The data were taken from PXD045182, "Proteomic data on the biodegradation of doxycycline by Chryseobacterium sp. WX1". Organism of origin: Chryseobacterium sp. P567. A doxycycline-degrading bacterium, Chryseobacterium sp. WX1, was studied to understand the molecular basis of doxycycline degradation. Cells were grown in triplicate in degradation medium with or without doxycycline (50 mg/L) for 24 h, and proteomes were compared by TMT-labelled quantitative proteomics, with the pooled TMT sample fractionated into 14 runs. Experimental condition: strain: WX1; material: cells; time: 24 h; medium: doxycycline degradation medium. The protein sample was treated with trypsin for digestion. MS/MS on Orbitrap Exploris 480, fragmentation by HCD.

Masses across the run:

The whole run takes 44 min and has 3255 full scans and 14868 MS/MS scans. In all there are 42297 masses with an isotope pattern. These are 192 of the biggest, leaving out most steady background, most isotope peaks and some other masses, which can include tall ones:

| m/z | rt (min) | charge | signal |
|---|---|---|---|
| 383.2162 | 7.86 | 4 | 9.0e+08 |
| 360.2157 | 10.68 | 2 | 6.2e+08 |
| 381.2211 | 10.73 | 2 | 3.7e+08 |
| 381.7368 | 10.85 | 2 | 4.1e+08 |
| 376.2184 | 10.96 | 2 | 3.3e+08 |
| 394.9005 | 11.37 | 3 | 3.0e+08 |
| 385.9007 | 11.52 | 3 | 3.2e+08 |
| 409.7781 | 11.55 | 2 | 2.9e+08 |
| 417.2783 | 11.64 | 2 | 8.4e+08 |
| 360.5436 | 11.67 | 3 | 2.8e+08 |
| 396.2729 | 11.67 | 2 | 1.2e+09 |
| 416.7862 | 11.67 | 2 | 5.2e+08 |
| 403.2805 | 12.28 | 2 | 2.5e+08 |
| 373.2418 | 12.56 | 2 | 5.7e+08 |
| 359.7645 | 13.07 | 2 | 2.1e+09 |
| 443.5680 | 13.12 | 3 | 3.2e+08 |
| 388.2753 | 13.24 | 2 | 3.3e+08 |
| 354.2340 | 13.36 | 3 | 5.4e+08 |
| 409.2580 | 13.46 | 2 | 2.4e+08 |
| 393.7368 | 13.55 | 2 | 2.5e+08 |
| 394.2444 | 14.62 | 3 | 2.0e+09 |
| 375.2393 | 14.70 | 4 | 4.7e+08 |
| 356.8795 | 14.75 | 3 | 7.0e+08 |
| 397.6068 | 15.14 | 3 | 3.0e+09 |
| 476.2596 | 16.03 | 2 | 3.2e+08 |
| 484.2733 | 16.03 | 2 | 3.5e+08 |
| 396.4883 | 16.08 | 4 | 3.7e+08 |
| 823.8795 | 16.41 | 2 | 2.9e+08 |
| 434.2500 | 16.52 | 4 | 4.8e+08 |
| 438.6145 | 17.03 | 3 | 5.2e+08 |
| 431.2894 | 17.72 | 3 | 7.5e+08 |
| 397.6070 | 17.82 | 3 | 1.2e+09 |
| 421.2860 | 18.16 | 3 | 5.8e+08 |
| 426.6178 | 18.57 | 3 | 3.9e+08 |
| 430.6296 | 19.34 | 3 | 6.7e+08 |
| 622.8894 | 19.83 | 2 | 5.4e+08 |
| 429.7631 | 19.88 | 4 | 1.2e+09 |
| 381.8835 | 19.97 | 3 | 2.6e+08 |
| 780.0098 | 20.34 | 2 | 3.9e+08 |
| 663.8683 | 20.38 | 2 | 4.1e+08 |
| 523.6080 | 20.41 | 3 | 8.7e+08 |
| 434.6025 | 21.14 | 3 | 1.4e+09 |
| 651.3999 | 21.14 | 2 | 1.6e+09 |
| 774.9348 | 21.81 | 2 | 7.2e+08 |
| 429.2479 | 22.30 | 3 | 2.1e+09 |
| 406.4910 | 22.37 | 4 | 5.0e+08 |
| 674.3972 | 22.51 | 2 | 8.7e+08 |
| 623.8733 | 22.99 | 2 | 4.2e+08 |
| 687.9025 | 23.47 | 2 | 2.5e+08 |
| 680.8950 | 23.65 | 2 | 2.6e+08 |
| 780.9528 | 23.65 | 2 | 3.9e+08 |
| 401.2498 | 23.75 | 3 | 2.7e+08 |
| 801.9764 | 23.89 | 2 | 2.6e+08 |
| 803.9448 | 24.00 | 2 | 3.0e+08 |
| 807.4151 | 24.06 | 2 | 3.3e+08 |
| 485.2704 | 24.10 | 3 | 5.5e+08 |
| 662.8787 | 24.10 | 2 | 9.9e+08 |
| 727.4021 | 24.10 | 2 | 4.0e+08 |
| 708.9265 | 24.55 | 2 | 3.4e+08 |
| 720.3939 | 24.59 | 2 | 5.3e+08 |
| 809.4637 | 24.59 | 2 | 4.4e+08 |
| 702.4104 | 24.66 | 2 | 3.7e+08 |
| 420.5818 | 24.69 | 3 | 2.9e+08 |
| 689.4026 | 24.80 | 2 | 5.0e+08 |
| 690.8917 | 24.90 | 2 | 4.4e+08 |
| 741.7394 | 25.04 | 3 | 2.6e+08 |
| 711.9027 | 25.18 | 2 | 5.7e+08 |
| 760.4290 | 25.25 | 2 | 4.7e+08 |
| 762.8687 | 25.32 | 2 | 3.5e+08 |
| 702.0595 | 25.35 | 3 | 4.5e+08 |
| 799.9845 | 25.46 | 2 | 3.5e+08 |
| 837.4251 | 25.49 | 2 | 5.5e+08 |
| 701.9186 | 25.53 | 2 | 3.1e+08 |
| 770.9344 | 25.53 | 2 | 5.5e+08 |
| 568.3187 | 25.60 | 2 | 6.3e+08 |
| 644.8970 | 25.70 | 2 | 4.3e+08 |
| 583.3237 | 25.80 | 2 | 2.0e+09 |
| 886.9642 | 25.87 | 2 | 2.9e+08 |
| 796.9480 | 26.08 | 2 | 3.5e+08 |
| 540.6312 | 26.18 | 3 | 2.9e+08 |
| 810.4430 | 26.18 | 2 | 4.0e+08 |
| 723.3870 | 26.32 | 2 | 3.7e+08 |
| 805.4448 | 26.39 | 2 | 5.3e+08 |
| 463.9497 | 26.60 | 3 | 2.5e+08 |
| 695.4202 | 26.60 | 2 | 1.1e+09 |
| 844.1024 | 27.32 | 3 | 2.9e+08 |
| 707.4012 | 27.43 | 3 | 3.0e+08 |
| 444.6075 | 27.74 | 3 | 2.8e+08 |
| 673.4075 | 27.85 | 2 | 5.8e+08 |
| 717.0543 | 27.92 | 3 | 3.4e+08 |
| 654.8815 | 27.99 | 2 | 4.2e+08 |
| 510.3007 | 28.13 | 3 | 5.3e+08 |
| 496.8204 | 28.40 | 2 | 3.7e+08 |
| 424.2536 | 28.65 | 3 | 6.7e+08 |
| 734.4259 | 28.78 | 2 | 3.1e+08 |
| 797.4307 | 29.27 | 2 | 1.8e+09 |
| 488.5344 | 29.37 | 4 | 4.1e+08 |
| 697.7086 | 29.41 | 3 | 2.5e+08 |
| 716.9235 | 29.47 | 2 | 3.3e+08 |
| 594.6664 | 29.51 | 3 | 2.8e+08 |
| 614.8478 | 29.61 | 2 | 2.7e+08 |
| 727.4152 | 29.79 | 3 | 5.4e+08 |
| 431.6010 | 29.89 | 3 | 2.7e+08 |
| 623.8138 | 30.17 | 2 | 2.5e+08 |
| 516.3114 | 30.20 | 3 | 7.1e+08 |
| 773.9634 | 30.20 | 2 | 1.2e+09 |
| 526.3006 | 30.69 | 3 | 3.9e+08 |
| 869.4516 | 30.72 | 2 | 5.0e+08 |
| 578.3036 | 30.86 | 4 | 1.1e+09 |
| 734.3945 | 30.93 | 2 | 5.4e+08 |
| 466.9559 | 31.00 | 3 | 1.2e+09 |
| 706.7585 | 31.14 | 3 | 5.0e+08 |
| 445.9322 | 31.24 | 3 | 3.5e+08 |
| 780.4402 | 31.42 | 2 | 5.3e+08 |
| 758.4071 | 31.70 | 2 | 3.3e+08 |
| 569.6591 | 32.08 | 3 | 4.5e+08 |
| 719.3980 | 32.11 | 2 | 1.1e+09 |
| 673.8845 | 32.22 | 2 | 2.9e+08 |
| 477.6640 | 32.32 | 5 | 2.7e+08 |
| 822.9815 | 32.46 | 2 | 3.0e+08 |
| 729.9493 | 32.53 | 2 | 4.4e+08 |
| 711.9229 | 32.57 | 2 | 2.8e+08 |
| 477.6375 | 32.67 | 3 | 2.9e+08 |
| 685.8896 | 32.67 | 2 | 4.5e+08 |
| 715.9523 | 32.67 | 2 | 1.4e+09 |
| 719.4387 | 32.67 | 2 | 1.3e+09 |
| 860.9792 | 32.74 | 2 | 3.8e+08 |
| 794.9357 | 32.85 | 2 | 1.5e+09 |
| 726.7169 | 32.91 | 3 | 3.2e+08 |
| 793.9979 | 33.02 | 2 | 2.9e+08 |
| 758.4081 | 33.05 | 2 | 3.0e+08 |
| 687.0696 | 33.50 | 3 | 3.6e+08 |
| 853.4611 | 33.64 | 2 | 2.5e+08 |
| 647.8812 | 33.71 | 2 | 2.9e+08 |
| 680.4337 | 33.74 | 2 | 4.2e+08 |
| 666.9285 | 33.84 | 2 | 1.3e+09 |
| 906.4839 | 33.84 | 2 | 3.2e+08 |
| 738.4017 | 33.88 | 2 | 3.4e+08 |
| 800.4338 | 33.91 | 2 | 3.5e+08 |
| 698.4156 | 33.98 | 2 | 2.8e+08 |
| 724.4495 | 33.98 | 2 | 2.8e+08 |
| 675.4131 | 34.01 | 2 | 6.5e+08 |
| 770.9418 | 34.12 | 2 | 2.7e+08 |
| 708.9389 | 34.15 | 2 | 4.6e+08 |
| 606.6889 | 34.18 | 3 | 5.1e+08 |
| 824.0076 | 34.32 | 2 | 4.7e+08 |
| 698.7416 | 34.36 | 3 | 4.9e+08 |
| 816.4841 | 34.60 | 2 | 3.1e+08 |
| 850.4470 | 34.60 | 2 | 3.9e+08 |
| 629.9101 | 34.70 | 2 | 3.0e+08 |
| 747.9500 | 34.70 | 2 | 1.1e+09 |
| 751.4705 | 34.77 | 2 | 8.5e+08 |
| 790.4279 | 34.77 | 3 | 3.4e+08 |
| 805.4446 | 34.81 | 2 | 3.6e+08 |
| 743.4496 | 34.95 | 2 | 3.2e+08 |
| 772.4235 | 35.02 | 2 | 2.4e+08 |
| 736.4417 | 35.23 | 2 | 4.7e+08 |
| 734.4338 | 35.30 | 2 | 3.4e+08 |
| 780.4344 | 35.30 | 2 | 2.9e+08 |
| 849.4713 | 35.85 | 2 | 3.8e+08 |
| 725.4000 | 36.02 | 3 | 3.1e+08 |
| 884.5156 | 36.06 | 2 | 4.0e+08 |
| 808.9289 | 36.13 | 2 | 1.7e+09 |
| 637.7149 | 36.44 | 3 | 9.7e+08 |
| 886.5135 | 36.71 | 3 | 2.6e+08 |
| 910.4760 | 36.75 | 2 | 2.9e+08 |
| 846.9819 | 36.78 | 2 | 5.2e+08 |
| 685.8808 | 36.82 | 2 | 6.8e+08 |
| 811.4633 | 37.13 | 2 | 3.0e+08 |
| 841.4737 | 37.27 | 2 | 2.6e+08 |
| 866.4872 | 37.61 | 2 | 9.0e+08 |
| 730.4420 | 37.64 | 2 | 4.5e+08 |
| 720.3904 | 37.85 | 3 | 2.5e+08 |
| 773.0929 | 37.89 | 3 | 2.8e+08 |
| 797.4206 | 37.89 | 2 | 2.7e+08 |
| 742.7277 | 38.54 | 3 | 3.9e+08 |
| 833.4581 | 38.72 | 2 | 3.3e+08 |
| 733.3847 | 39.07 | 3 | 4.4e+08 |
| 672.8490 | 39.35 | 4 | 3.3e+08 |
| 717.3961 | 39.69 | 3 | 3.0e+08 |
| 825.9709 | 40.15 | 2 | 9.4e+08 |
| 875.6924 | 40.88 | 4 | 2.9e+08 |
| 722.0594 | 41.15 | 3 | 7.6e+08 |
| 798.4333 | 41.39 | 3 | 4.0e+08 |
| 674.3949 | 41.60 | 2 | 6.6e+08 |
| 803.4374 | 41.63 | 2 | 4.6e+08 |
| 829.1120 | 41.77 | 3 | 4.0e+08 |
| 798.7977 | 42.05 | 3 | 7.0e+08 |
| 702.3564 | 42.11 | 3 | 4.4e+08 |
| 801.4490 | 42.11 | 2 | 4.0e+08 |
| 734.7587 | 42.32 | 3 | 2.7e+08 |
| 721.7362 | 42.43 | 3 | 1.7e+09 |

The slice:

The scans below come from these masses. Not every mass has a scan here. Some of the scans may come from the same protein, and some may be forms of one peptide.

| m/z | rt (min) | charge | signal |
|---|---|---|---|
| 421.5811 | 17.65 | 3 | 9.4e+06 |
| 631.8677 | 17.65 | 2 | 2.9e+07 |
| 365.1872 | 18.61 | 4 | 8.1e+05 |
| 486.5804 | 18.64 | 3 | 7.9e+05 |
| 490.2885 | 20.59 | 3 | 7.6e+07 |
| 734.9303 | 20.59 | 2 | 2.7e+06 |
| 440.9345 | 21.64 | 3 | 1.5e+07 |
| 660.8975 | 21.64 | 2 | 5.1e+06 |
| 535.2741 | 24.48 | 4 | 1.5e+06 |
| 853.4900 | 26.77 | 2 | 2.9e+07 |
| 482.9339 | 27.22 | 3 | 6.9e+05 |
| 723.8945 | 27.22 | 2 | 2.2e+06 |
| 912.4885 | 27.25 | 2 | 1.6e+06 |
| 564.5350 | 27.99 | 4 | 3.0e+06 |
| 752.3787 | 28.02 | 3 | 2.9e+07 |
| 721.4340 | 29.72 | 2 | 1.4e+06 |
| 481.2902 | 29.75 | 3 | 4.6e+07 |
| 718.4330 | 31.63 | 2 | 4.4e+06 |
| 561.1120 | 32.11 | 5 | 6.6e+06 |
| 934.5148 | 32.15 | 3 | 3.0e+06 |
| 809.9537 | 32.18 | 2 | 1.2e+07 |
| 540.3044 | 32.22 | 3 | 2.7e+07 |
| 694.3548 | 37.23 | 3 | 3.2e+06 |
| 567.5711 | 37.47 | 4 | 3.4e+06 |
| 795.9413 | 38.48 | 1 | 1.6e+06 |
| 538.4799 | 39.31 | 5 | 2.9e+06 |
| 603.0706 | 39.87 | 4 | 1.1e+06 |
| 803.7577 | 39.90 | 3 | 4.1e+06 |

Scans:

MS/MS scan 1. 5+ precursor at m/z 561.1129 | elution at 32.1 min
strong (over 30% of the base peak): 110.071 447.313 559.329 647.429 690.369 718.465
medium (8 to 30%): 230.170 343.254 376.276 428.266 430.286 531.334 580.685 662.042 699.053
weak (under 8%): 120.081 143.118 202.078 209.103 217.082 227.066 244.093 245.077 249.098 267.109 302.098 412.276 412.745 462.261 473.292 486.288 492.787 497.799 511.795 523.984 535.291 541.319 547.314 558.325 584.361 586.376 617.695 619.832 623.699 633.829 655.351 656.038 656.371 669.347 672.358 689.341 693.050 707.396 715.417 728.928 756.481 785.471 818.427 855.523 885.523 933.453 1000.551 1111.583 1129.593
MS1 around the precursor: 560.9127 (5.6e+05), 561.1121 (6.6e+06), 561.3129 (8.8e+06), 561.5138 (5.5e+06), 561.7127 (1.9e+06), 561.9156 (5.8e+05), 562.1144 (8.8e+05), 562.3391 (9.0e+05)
Interpretation: [TMT6plex]-LSEMQDEGILK[TMT6plex]DEHASLAK[TMT6plex] (99%)
From: Acyl-CoA dehydrogenase (EU348_13355, A0A411DP89, Chryseobacterium indologenes)
Peak assignments: 110.071: imm. H, 209.103: int(HA), 217.082: int(SE), 227.066: int(DE-18), 230.170: intact tag, 244.093: int(QD), 245.077: int(DE), 249.098: int(EH-18), 267.109: int(EH), 302.098: int(DEG), 343.254: b1, 376.276: y1, 412.276: b2-18, 428.266: y6^2, 430.286: b2, 447.313: y2, 473.292: int(K[TMT6plex]D), 486.288: y9^3, 492.787: y7^2, 523.984: y10^3, 531.334: a3, 541.319: b3-18, 559.329: b3, 580.685: y12^3, 586.376: int(LK[TMT6plex]D), 623.699: y13^3, 647.429: y4, 662.042: y14^3, 672.358: b4-18, 690.369: b4, 715.417: int(LK[TMT6plex]DE), 718.465: y5, 728.928: y9^2, 785.471: y10^2, 818.427: b5, 855.523: y6, 933.453: b6

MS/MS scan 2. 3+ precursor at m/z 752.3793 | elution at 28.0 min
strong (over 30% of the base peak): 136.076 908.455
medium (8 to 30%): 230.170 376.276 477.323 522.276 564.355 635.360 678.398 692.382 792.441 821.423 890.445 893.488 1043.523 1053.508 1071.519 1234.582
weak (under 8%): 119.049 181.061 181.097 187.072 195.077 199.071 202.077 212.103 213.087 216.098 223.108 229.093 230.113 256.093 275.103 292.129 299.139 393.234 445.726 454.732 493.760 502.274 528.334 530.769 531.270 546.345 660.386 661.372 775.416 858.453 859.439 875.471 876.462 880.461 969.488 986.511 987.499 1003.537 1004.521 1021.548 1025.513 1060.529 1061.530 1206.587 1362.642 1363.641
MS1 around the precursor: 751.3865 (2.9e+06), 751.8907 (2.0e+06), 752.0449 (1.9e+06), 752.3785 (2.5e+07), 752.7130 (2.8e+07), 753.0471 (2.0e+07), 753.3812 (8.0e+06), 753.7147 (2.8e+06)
Interpretation: [TMT6plex]-YELGESYYQTNNSTK[TMT6plex] (99%)
From: Tetratricopeptide repeat protein (EU348_00025, A0A411DH07, Chryseobacterium indologenes)
Peak assignments: 136.076: imm. Y, 187.072: int(GE), 212.103: int(QT-18), 216.098: int(TN), 229.093: int(NN), 230.113: int(QT), 230.170: intact tag, 292.129: int(YQ), 376.276: y1, 393.234: b1, 477.323: y2, 502.274: y7-18^2, 522.276: b2, 546.345: y3-18, 564.355: y3, 635.360: b3, 660.386: y4-18, 661.372: y4-17, 678.398: y4, 692.382: b4, 775.416: y5-17, 792.441: y5, 821.423: b5, 875.471: y6-18, 876.462: y6-17, 880.461: a6, 890.445: b6-18, 893.488: y6, 908.455: b6, 1003.537: y7-18, 1004.521: y7-17, 1021.548: y7, 1043.523: a7, 1053.508: b7-18, 1071.519: b7, 1206.587: a8, 1234.582: b8, 1362.642: b9, 1363.641: b9 isotope

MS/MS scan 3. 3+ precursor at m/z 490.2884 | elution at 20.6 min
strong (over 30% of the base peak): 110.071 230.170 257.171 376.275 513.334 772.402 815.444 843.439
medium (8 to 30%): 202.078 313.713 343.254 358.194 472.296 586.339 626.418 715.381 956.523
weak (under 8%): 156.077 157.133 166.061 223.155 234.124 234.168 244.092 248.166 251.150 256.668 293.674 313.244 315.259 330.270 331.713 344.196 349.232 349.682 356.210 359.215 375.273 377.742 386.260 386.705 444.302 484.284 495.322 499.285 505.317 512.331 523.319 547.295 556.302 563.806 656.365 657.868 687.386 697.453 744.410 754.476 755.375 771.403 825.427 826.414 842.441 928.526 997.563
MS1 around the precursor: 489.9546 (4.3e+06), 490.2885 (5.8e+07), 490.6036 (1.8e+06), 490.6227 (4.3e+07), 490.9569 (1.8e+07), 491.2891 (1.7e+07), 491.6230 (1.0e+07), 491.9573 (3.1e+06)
Interpretation: [TMT6plex]-LENEGAIHK[TMT6plex] (99%)
From: Fur family transcriptional regulator (EU348_07970, A0A411DL71, Chryseobacterium indologenes)
Peak assignments: 110.071: imm. H, 223.155: int(IH-28), 230.170: intact tag, 244.092: int(EN), 251.150: int(IH), 257.171: y2^2, 313.713: y3^2, 315.259: a1, 343.254: b1, 349.232: y4^2, 376.275: y1, 377.742: y5^2, 444.302: a2, 472.296: b2, 484.284: p-18^3, 495.322: y2-18, 499.285: y7^2, 513.334: y2, 547.295: b8^2, 563.806: y8^2, 586.339: b3, 626.418: y3, 687.386: a4, 697.453: y4, 715.381: b4, 744.410: a5, 754.476: y5, 755.375: b5-17, 772.402: b5, 815.444: a6, 825.427: b6-18, 826.414: b6-17, 843.439: b6, 928.526: a7, 956.523: b7, 997.563: y7

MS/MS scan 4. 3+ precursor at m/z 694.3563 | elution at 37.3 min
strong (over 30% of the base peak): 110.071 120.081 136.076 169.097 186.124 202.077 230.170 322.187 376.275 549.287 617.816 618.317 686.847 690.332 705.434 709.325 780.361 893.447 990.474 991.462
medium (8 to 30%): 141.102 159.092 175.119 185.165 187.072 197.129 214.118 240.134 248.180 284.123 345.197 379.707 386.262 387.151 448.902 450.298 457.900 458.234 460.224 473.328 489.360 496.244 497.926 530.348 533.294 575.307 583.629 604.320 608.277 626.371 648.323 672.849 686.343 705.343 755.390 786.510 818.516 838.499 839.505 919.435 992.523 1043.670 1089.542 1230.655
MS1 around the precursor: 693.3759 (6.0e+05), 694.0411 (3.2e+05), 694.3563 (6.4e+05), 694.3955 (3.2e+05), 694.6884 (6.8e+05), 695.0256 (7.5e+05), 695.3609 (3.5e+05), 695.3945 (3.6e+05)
Interpretation: [TMT6plex]-GVM[Oxidation]N[Deamidated]GVDAVVIATGNDFR (99%)
From: 3-hydroxy-3-methylglutaryl coenzyme A reductase (EU348_06450, A0A411DKI6, Chryseobacterium indologenes)
Peak assignments: 120.081: imm. F, 175.119: y1, 230.170: intact tag, 322.187: y2, 386.262: b2, 387.151: int(N[Deamidated]GVD), 533.294: b3, 608.277: y5, 648.323: b4, 705.343: b5, 709.325: y6, 780.361: y7, 893.447: y8, 919.435: b7, 990.474: b8, 992.523: y9, 1089.542: b9

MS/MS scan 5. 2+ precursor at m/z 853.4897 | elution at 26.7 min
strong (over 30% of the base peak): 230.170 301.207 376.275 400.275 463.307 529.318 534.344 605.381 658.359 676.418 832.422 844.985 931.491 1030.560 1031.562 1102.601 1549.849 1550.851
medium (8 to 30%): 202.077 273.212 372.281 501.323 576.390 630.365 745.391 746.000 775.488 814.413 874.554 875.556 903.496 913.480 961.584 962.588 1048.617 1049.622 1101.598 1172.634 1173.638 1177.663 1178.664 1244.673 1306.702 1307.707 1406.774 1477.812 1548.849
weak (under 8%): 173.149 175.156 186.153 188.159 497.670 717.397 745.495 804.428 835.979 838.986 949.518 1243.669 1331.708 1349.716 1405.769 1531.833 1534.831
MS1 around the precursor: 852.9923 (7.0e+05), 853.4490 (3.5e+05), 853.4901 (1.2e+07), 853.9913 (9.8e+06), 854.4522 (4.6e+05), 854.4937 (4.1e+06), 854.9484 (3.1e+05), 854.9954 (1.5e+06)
Interpretation: [TMT6plex]-AVEESSVVAAASK[TMT6plex] (99%)
From: 3-hydroxy-3-methylglutaryl coenzyme A reductase (EU348_06450, A0A411DKI6, Chryseobacterium indologenes)
Peak assignments: 230.170: intact tag, 273.212: a1, 301.207: b1, 372.281: a2, 376.275: y1, 400.275: b2, 463.307: y2, 501.323: a3, 529.318: b3, 534.344: y3, 605.381: y4, 630.365: a4, 658.359: b4, 676.418: y5, 717.397: a5, 745.391: b5, 775.488: y6, 804.428: a6, 814.413: b6-18, 832.422: b6, 874.554: y7, 875.556: y7 isotope, 903.496: a7, 913.480: b7-18, 931.491: b7, 961.584: y8, 962.588: y8 isotope, 1030.560: b8, 1031.562: b8 isotope, 1048.617: y9, 1049.622: y9 isotope, 1101.598: b9, 1172.634: b10, 1177.663: y10, 1243.669: b11, 1306.702: y11, 1405.769: y12

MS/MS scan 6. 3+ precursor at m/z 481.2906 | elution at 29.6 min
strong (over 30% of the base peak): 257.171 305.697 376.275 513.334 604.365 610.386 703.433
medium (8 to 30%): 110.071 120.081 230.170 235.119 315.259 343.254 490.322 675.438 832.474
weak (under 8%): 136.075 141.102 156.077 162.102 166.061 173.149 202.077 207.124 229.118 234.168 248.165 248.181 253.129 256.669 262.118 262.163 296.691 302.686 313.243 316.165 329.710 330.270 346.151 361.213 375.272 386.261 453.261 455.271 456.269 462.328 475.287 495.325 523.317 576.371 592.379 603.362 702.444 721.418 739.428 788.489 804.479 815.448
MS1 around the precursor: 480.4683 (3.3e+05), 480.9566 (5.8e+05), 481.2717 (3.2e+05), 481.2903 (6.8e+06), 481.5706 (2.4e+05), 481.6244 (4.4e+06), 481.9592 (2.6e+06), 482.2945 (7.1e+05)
Interpretation: [TMT6plex]-IFNVEPHK[TMT6plex] (99%)
From: 3-hydroxy-3-methylglutaryl coenzyme A reductase (EU348_06450, A0A411DKI6, Chryseobacterium indologenes)
Peak assignments: 110.071: imm. H, 120.081: imm. F, 207.124: int(PH-28), 229.118: int(VE), 230.170: intact tag, 235.119: int(PH), 257.171: y2^2, 262.118: int(FN), 305.697: y3^2, 315.259: a1, 343.254: b1, 361.213: y4-18^2, 376.275: y1, 462.328: a2, 475.287: p-18^3, 490.322: b2, 495.325: y2-18, 513.334: y2, 576.371: a3, 592.379: y3-18, 604.365: b3, 610.386: y3, 675.438: a4, 703.433: b4, 721.418: y4-18, 739.428: y4, 804.479: a5, 815.448: b5-17, 832.474: b5

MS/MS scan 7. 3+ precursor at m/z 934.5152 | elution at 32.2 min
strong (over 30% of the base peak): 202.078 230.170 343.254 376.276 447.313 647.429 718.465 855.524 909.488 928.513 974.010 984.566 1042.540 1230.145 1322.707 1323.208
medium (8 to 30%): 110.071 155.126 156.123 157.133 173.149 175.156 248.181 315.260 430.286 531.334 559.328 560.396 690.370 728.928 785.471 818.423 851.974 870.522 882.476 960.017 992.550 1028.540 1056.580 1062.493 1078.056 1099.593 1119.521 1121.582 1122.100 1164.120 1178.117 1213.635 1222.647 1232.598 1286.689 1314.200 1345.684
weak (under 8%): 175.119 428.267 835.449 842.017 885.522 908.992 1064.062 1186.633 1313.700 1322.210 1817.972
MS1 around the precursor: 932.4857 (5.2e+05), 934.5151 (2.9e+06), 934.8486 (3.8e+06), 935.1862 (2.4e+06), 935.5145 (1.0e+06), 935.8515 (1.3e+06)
Same neutral mass as scan 1, in a different charge state and at about the same time. Shared peaks include that scan's y1, y2, y4, y5, y6, y6^2, y9^2 and y10^2.
Interpretation: [TMT6plex]-LSEMQDEGILK[TMT6plex]DEHASLAK[TMT6plex] (99%)
From: Acyl-CoA dehydrogenase (EU348_13355, A0A411DP89, Chryseobacterium indologenes)
Peak assignments: 110.071: imm. H, 230.170: intact tag, 315.260: a1, 343.254: b1, 376.276: y1, 428.267: y6^2, 430.286: b2, 447.313: y2, 531.334: a3, 559.328: b3, 560.396: y3, 647.429: y4, 690.370: b4, 718.465: y5, 728.928: y9^2, 785.471: y10^2, 818.423: b5, 842.017: y11^2, 851.974: b11^2, 855.524: y6, 870.522: y12^2, 909.488: b12^2, 928.513: p-18^3, 974.010: b13^2, 984.566: y7, 992.550: y14^2, 1042.540: b14^2, 1056.580: y15^2, 1062.493: b7, 1078.056: b15^2, 1099.593: y8, 1119.521: b8, 1121.582: b16^2, 1122.100: y16^2, 1178.117: b17^2, 1186.633: y17^2, 1213.635: b18^2, 1230.145: y18^2, 1232.598: b9, 1345.684: b10, 1817.972: b12

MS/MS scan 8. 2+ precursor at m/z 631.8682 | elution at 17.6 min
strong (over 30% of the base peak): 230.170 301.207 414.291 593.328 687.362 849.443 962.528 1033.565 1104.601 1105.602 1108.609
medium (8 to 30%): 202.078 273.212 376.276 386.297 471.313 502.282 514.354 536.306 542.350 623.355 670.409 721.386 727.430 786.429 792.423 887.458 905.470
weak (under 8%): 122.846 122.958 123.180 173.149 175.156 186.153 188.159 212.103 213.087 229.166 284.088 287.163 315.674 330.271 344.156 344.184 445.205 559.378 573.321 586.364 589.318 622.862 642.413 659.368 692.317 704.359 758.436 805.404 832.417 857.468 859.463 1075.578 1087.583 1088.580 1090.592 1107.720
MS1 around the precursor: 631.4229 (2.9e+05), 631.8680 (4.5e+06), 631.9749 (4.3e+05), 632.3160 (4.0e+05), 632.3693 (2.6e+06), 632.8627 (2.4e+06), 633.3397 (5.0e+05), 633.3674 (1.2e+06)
Interpretation: [TMT6plex]-AIGAQGC[Carbamidomethyl]K[TMT6plex] (99%)
From: Gliding motility-associated C-terminal domain-containing protein (EU348_08510, A0A411DLG3, Chryseobacterium indologenes)
Peak assignments: 230.170: intact tag, 273.212: a1, 301.207: b1, 376.276: y1, 386.297: a2, 414.291: b2, 471.313: b3, 514.354: a4, 536.306: y2, 542.350: b4, 593.328: y3, 622.862: p-18^2, 623.355: p-17^2, 642.413: a5, 670.409: b5, 704.359: y4-17, 721.386: y4, 727.430: b6, 792.423: y5, 832.417: y6-17, 849.443: y6, 859.463: a7, 887.458: b7, 962.528: y7

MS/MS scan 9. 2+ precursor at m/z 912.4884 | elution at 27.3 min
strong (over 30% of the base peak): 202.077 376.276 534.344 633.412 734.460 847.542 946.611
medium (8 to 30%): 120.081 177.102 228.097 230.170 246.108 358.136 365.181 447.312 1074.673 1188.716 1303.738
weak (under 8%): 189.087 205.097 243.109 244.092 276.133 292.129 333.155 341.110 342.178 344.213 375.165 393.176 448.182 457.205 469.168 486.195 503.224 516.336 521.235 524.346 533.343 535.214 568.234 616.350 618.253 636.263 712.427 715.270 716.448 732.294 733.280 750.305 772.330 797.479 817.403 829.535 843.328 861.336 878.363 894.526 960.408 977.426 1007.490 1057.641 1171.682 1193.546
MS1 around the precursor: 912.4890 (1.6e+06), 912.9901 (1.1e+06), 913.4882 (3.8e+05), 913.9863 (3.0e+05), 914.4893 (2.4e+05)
Interpretation: TSGFQDNQVITVSAK[TMT6plex] (99%)
From: Carboxypeptidase-like regulatory domain-containing protein (EU348_13725, A0A411DP94, Chryseobacterium indologenes)
Peak assignments: 120.081: imm. F, 177.102: int(GF-28), 189.087: b2, 205.097: int(GF), 228.097: b3-18, 230.170: intact tag, 243.109: int(NQ), 244.092: int(QD), 246.108: b3, 276.133: int(FQ), 292.129: int(SGF), 333.155: int(GFQ), 342.178: int(NQV), 358.136: int(QDN), 365.181: a4, 375.165: b4-18, 376.276: y1, 393.176: b4, 447.312: y2, 448.182: int(GFQD), 457.205: int(DNQV), 486.195: int(QDNQ), 503.224: b5-18, 516.336: y3-18, 521.235: b5, 534.344: y3, 618.253: b6-18, 633.412: y4, 636.263: b6, 716.448: y5-18, 732.294: b7-18, 733.280: b7-17, 734.460: y5, 750.305: b7, 829.535: y6-18, 847.542: y6, 861.336: b8-17, 878.363: b8, 946.611: y7, 960.408: b9-17, 977.426: b9, 1057.641: y8-17, 1074.673: y8, 1171.682: y9-17, 1188.716: y9, 1303.738: y10

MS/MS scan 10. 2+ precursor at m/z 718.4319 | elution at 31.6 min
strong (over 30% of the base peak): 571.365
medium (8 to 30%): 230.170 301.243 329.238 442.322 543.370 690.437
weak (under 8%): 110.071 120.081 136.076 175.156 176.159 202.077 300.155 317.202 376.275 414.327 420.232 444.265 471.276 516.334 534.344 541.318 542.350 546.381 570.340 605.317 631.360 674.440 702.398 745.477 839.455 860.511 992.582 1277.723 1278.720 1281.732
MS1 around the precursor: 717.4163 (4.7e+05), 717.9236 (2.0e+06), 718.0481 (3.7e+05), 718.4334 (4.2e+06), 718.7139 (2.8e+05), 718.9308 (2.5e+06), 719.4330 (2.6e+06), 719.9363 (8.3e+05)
Interpretation: unassigned

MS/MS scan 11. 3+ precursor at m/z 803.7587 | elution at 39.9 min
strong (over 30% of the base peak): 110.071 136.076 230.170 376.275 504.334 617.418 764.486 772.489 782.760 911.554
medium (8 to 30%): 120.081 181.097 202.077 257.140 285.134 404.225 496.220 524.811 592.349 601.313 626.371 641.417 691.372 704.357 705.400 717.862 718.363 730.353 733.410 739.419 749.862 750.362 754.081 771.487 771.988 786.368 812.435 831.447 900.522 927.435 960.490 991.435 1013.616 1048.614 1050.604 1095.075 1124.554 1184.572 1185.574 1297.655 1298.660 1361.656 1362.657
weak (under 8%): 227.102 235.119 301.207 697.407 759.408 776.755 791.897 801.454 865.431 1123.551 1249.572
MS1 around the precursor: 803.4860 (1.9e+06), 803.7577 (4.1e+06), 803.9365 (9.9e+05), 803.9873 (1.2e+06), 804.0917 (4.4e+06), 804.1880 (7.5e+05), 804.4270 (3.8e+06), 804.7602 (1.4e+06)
Interpretation: [TMT6plex]-AGGGEEM[Oxidation]GGLSGLHFFLQK[TMT6plex] (99%)
From: Phenylacetic acid degradation bifunctional protein PaaZ (paaZ, A0A411DSJ9, Chryseobacterium indologenes)
Peak assignments: 110.071: imm. H, 120.081: imm. F, 230.170: intact tag, 257.140: int(HF-28), 285.134: int(HF), 301.207: b1, 376.275: y1, 504.334: y2, 524.811: y6^2, 601.313: b5, 617.418: y3, 730.353: b6, 749.862: b14^2, 750.362: b14^2 isotope, 764.486: y4, 831.447: y13-18^2, 911.554: y5, 927.435: b9-64, 960.490: y15-18^2, 991.435: b9, 1048.614: y6, 1184.572: b12-64, 1185.574: b12-64 isotope, 1297.655: b13-64, 1298.660: b13-64 isotope, 1361.656: b13, 1362.657: b13 isotope

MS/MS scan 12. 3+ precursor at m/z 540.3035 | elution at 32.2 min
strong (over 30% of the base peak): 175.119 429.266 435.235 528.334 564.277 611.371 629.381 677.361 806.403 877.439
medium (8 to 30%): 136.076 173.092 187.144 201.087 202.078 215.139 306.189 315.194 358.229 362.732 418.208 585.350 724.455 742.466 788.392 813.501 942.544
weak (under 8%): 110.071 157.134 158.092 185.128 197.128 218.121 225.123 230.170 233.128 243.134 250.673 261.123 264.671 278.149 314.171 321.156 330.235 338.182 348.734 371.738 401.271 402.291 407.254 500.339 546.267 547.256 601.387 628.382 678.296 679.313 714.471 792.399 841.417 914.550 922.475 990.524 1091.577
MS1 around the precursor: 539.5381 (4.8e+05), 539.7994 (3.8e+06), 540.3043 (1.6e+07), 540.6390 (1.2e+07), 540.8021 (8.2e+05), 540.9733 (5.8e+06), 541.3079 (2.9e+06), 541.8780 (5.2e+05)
Interpretation: [TMT6plex]-QAVTIAEIEPYR (99%)
From: 3-hydroxy-3-methylglutaryl coenzyme A reductase (EU348_06450, A0A411DKI6, Chryseobacterium indologenes)
Peak assignments: 136.076: imm. Y, 157.134: int(IA-28), 158.092: y1-17, 173.092: int(AE-28), 175.119: y1, 185.128: int(IA), 187.144: int(TI-28), 197.128: int(TI-18), 201.087: int(AE), 215.139: int(TI), 218.121: y3^2, 225.123: int(EI-18), 230.170: intact tag, 233.128: int(PY-28), 243.134: int(EI), 261.123: int(PY), 314.171: int(IAE), 321.156: y2-17, 330.235: a1, 338.182: y2, 358.229: b1, 401.271: a2, 418.208: y3-17, 429.266: b2, 435.235: y3, 500.339: a3, 528.334: b3, 546.267: y4-18, 547.256: y4-17, 564.277: y4, 601.387: a4, 611.371: b4-18, 629.381: b4, 677.361: y5, 714.471: a5, 724.455: b5-18, 742.466: b5, 788.392: y6-18, 806.403: y6, 813.501: b6, 877.439: y7, 914.550: a7, 942.544: b7, 990.524: y8, 1091.577: y9

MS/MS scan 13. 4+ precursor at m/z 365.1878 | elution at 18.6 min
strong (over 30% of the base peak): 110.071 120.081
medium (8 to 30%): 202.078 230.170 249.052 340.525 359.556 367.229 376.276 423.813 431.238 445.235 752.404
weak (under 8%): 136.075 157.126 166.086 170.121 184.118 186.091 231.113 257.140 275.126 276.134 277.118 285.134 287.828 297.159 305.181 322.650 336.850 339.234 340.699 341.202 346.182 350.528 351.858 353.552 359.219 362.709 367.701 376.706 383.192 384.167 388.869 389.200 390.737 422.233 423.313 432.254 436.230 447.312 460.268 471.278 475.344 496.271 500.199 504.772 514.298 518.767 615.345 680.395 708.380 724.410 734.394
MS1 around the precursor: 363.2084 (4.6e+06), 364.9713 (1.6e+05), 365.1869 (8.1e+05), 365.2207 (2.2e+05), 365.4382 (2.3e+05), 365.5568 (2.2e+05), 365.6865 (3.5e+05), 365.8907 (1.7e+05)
Interpretation: [TMT6plex]-HFTHHFQQF (99%)
From: Phenylacetic acid degradation bifunctional protein PaaZ (paaZ, A0A411DSJ9, Chryseobacterium indologenes)
Peak assignments: 110.071: imm. H, 120.081: imm. F, 166.086: y1, 184.118: b1^2, 230.170: intact tag, 257.140: int(HF-28), 275.126: int(HH), 276.134: y2-18, 277.118: y2-17, 285.134: int(HF), 297.159: b5^3, 339.234: a1, 346.182: b6^3, 367.229: b1, 367.701: b4-18^2, 376.706: b4^2, 388.869: b7^3, 389.200: b7^3 isotope, 436.230: b5-18^2, 445.235: b5^2, 514.298: b2, 518.767: b6^2, 615.345: b3, 724.410: a4, 734.394: b4-18, 752.404: b4

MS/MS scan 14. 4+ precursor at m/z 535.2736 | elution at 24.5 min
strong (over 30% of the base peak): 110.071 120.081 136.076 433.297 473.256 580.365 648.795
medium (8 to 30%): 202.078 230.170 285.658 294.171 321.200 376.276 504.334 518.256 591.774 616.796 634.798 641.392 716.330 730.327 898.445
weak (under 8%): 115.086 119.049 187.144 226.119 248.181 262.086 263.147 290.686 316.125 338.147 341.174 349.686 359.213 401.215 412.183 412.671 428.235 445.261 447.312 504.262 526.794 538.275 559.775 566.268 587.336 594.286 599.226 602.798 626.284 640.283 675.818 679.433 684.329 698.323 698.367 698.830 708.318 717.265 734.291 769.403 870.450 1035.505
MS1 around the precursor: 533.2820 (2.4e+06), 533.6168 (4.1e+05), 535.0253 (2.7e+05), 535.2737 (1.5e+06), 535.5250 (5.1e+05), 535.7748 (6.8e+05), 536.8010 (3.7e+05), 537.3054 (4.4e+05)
Interpretation: [TMT6plex]-ENPQAEHM[Oxidation]NYVFGK[TMT6plex] (99%)
From: Phenylacetic acid degradation bifunctional protein PaaZ (paaZ, A0A411DSJ9, Chryseobacterium indologenes)
Peak assignments: 110.071: imm. H, 120.081: imm. F, 136.076: imm. Y, 226.119: int(PQ), 230.170: intact tag, 262.086: int(M[Oxidation]N), 290.686: y3^2, 338.147: int(AEH), 359.213: b1, 376.276: y1, 433.297: y2, 445.261: a2, 473.256: b2, 518.256: b7^2, 580.365: y3, 591.774: b8^2, 640.283: b9-17^2, 648.795: b9^2, 679.433: y4, 698.367: b4, 730.327: b10^2, 769.403: b5, 870.450: a6, 898.445: b6, 1035.505: b7

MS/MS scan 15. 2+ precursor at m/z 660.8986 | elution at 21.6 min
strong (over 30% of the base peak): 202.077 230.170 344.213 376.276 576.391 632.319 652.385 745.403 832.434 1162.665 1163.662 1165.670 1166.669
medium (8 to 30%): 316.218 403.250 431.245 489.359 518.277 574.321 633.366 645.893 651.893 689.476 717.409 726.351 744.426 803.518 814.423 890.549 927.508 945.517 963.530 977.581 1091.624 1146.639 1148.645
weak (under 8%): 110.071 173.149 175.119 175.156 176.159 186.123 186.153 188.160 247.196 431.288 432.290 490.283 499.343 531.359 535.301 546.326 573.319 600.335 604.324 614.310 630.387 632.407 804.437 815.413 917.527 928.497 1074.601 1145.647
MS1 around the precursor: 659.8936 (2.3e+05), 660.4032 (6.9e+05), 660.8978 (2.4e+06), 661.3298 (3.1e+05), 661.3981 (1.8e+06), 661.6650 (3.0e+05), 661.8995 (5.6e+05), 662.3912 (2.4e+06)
Interpretation: [TMT6plex]-NSSNISIK[TMT6plex] (99%)
From: Tetratricopeptide repeat protein (EU348_00025, A0A411DH07, Chryseobacterium indologenes)
Peak assignments: 230.170: intact tag, 316.218: a1, 344.213: b1, 376.276: y1, 403.250: a2, 431.245: b2, 489.359: y2, 490.283: a3, 518.277: b3, 576.391: y3, 604.324: a4, 614.310: b4-18, 632.319: b4, 651.893: p-18^2, 652.385: p-17^2, 689.476: y4, 717.409: a5, 745.403: b5, 803.518: y5, 804.437: a6, 814.423: b6-18, 815.413: b6-17, 832.434: b6, 890.549: y6, 917.527: a7, 927.508: b7-18, 928.497: b7-17, 945.517: b7, 977.581: y7

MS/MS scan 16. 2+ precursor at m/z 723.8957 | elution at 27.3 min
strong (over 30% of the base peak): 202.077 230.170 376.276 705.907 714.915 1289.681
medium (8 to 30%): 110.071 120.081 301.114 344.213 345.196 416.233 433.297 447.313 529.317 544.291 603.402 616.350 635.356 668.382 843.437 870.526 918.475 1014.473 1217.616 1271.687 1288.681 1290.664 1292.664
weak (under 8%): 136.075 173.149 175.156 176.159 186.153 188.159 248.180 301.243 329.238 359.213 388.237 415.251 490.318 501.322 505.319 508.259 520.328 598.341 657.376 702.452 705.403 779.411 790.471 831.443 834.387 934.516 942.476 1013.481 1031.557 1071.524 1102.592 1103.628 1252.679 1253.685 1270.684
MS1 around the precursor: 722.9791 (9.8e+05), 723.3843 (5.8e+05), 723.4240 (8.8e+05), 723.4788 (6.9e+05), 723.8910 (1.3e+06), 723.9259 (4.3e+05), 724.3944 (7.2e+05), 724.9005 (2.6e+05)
Interpretation: [TMT6plex]-N[Deamidated]AISYYEK[TMT6plex] (99%)
From: Tetratricopeptide repeat protein (EU348_00025, A0A411DH07, Chryseobacterium indologenes)
Peak assignments: 136.075: imm. Y, 230.170: intact tag, 345.196: b1, 376.276: y1, 388.237: a2, 416.233: b2, 501.322: a3, 505.319: y2, 529.317: b3, 598.341: b4-18, 616.350: b4, 668.382: y3, 779.411: b5, 831.443: y4, 918.475: y5, 942.476: b6, 1031.557: y6, 1071.524: b7, 1102.592: y7

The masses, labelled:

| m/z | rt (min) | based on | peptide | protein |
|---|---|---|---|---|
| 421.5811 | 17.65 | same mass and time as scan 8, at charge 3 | [TMT6plex]-AIGAQGC[Carbamidomethyl]K[TMT6plex] | Gliding motility-associated C-terminal domain-containing protein (A0A411DLG3) |
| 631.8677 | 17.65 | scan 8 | [TMT6plex]-AIGAQGC[Carbamidomethyl]K[TMT6plex] | Gliding motility-associated C-terminal domain-containing protein (A0A411DLG3) |
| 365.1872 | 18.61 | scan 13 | [TMT6plex]-HFTHHFQQF | paaZ |
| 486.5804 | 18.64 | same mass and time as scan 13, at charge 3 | [TMT6plex]-HFTHHFQQF | paaZ |
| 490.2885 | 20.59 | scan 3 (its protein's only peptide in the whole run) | [TMT6plex]-LENEGAIHK[TMT6plex] | Fur family transcriptional regulator (A0A411DL71) (rests on one peptide) |
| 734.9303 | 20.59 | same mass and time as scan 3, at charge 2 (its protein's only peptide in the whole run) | [TMT6plex]-LENEGAIHK[TMT6plex] | Fur family transcriptional regulator (A0A411DL71) (rests on one peptide) |
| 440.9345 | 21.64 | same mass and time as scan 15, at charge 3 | [TMT6plex]-NSSNISIK[TMT6plex] | Tetratricopeptide repeat protein (A0A411DH07) |
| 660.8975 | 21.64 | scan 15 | [TMT6plex]-NSSNISIK[TMT6plex] | Tetratricopeptide repeat protein (A0A411DH07) |
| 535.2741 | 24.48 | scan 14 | [TMT6plex]-ENPQAEHM[Oxidation]NYVFGK[TMT6plex] | paaZ |
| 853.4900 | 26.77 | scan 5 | [TMT6plex]-AVEESSVVAAASK[TMT6plex] | 3-hydroxy-3-methylglutaryl coenzyme A reductase (A0A411DKI6) |
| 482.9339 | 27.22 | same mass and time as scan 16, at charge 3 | [TMT6plex]-N[Deamidated]AISYYEK[TMT6plex] | Tetratricopeptide repeat protein (A0A411DH07) |
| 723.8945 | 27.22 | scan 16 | [TMT6plex]-N[Deamidated]AISYYEK[TMT6plex] | Tetratricopeptide repeat protein (A0A411DH07) |
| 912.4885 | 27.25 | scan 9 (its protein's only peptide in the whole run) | TSGFQDNQVITVSAK[TMT6plex] | Carboxypeptidase-like regulatory domain-containing protein (A0A411DP94) (rests on one peptide) |
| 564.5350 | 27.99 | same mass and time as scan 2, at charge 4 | [TMT6plex]-YELGESYYQTNNSTK[TMT6plex] | Tetratricopeptide repeat protein (A0A411DH07) |
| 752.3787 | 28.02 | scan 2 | [TMT6plex]-YELGESYYQTNNSTK[TMT6plex] | Tetratricopeptide repeat protein (A0A411DH07) |
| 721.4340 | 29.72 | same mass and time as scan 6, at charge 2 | [TMT6plex]-IFNVEPHK[TMT6plex] | 3-hydroxy-3-methylglutaryl coenzyme A reductase (A0A411DKI6) |
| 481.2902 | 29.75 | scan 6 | [TMT6plex]-IFNVEPHK[TMT6plex] | 3-hydroxy-3-methylglutaryl coenzyme A reductase (A0A411DKI6) |
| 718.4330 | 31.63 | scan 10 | unlabelled | - |
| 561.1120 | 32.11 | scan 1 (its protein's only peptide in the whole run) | [TMT6plex]-LSEMQDEGILK[TMT6plex]DEHASLAK[TMT6plex] | Acyl-CoA dehydrogenase (A0A411DP89) (rests on one peptide) |
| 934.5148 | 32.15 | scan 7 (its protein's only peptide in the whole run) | [TMT6plex]-LSEMQDEGILK[TMT6plex]DEHASLAK[TMT6plex] | Acyl-CoA dehydrogenase (A0A411DP89) (rests on one peptide) |
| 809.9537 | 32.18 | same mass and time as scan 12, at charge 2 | [TMT6plex]-QAVTIAEIEPYR | 3-hydroxy-3-methylglutaryl coenzyme A reductase (A0A411DKI6) |
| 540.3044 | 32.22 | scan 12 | [TMT6plex]-QAVTIAEIEPYR | 3-hydroxy-3-methylglutaryl coenzyme A reductase (A0A411DKI6) |
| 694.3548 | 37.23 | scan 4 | [TMT6plex]-GVM[Oxidation]N[Deamidated]GVDAVVIATGNDFR | 3-hydroxy-3-methylglutaryl coenzyme A reductase (A0A411DKI6) |
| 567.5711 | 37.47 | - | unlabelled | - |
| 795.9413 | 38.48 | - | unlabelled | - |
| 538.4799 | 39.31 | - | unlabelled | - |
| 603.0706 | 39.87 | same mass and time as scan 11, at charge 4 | [TMT6plex]-AGGGEEM[Oxidation]GGLSGLHFFLQK[TMT6plex] | paaZ |
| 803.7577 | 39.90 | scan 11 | [TMT6plex]-AGGGEEM[Oxidation]GGLSGLHFFLQK[TMT6plex] | paaZ |

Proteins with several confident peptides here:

- Scans 2, 15 and 16: 3 peptides of Tetratricopeptide repeat protein (EU348_00025, A0A411DH07, Chryseobacterium indologenes). These scans cover residues 736-743, 759-773 and 818-825 of its 987 residues.
- Scans 4, 5, 6 and 12: 4 peptides of 3-hydroxy-3-methylglutaryl coenzyme A reductase (EU348_06450, A0A411DKI6, Chryseobacterium indologenes). These scans cover residues 83-95, 122-129, 266-277 and 284-301 of its 442 residues.
- Scans 11, 13 and 14: 3 peptides of Phenylacetic acid degradation bifunctional protein PaaZ (paaZ, A0A411DSJ9, Chryseobacterium indologenes). These scans cover residues 481-499, 794-807 and 820-828 of its 831 residues.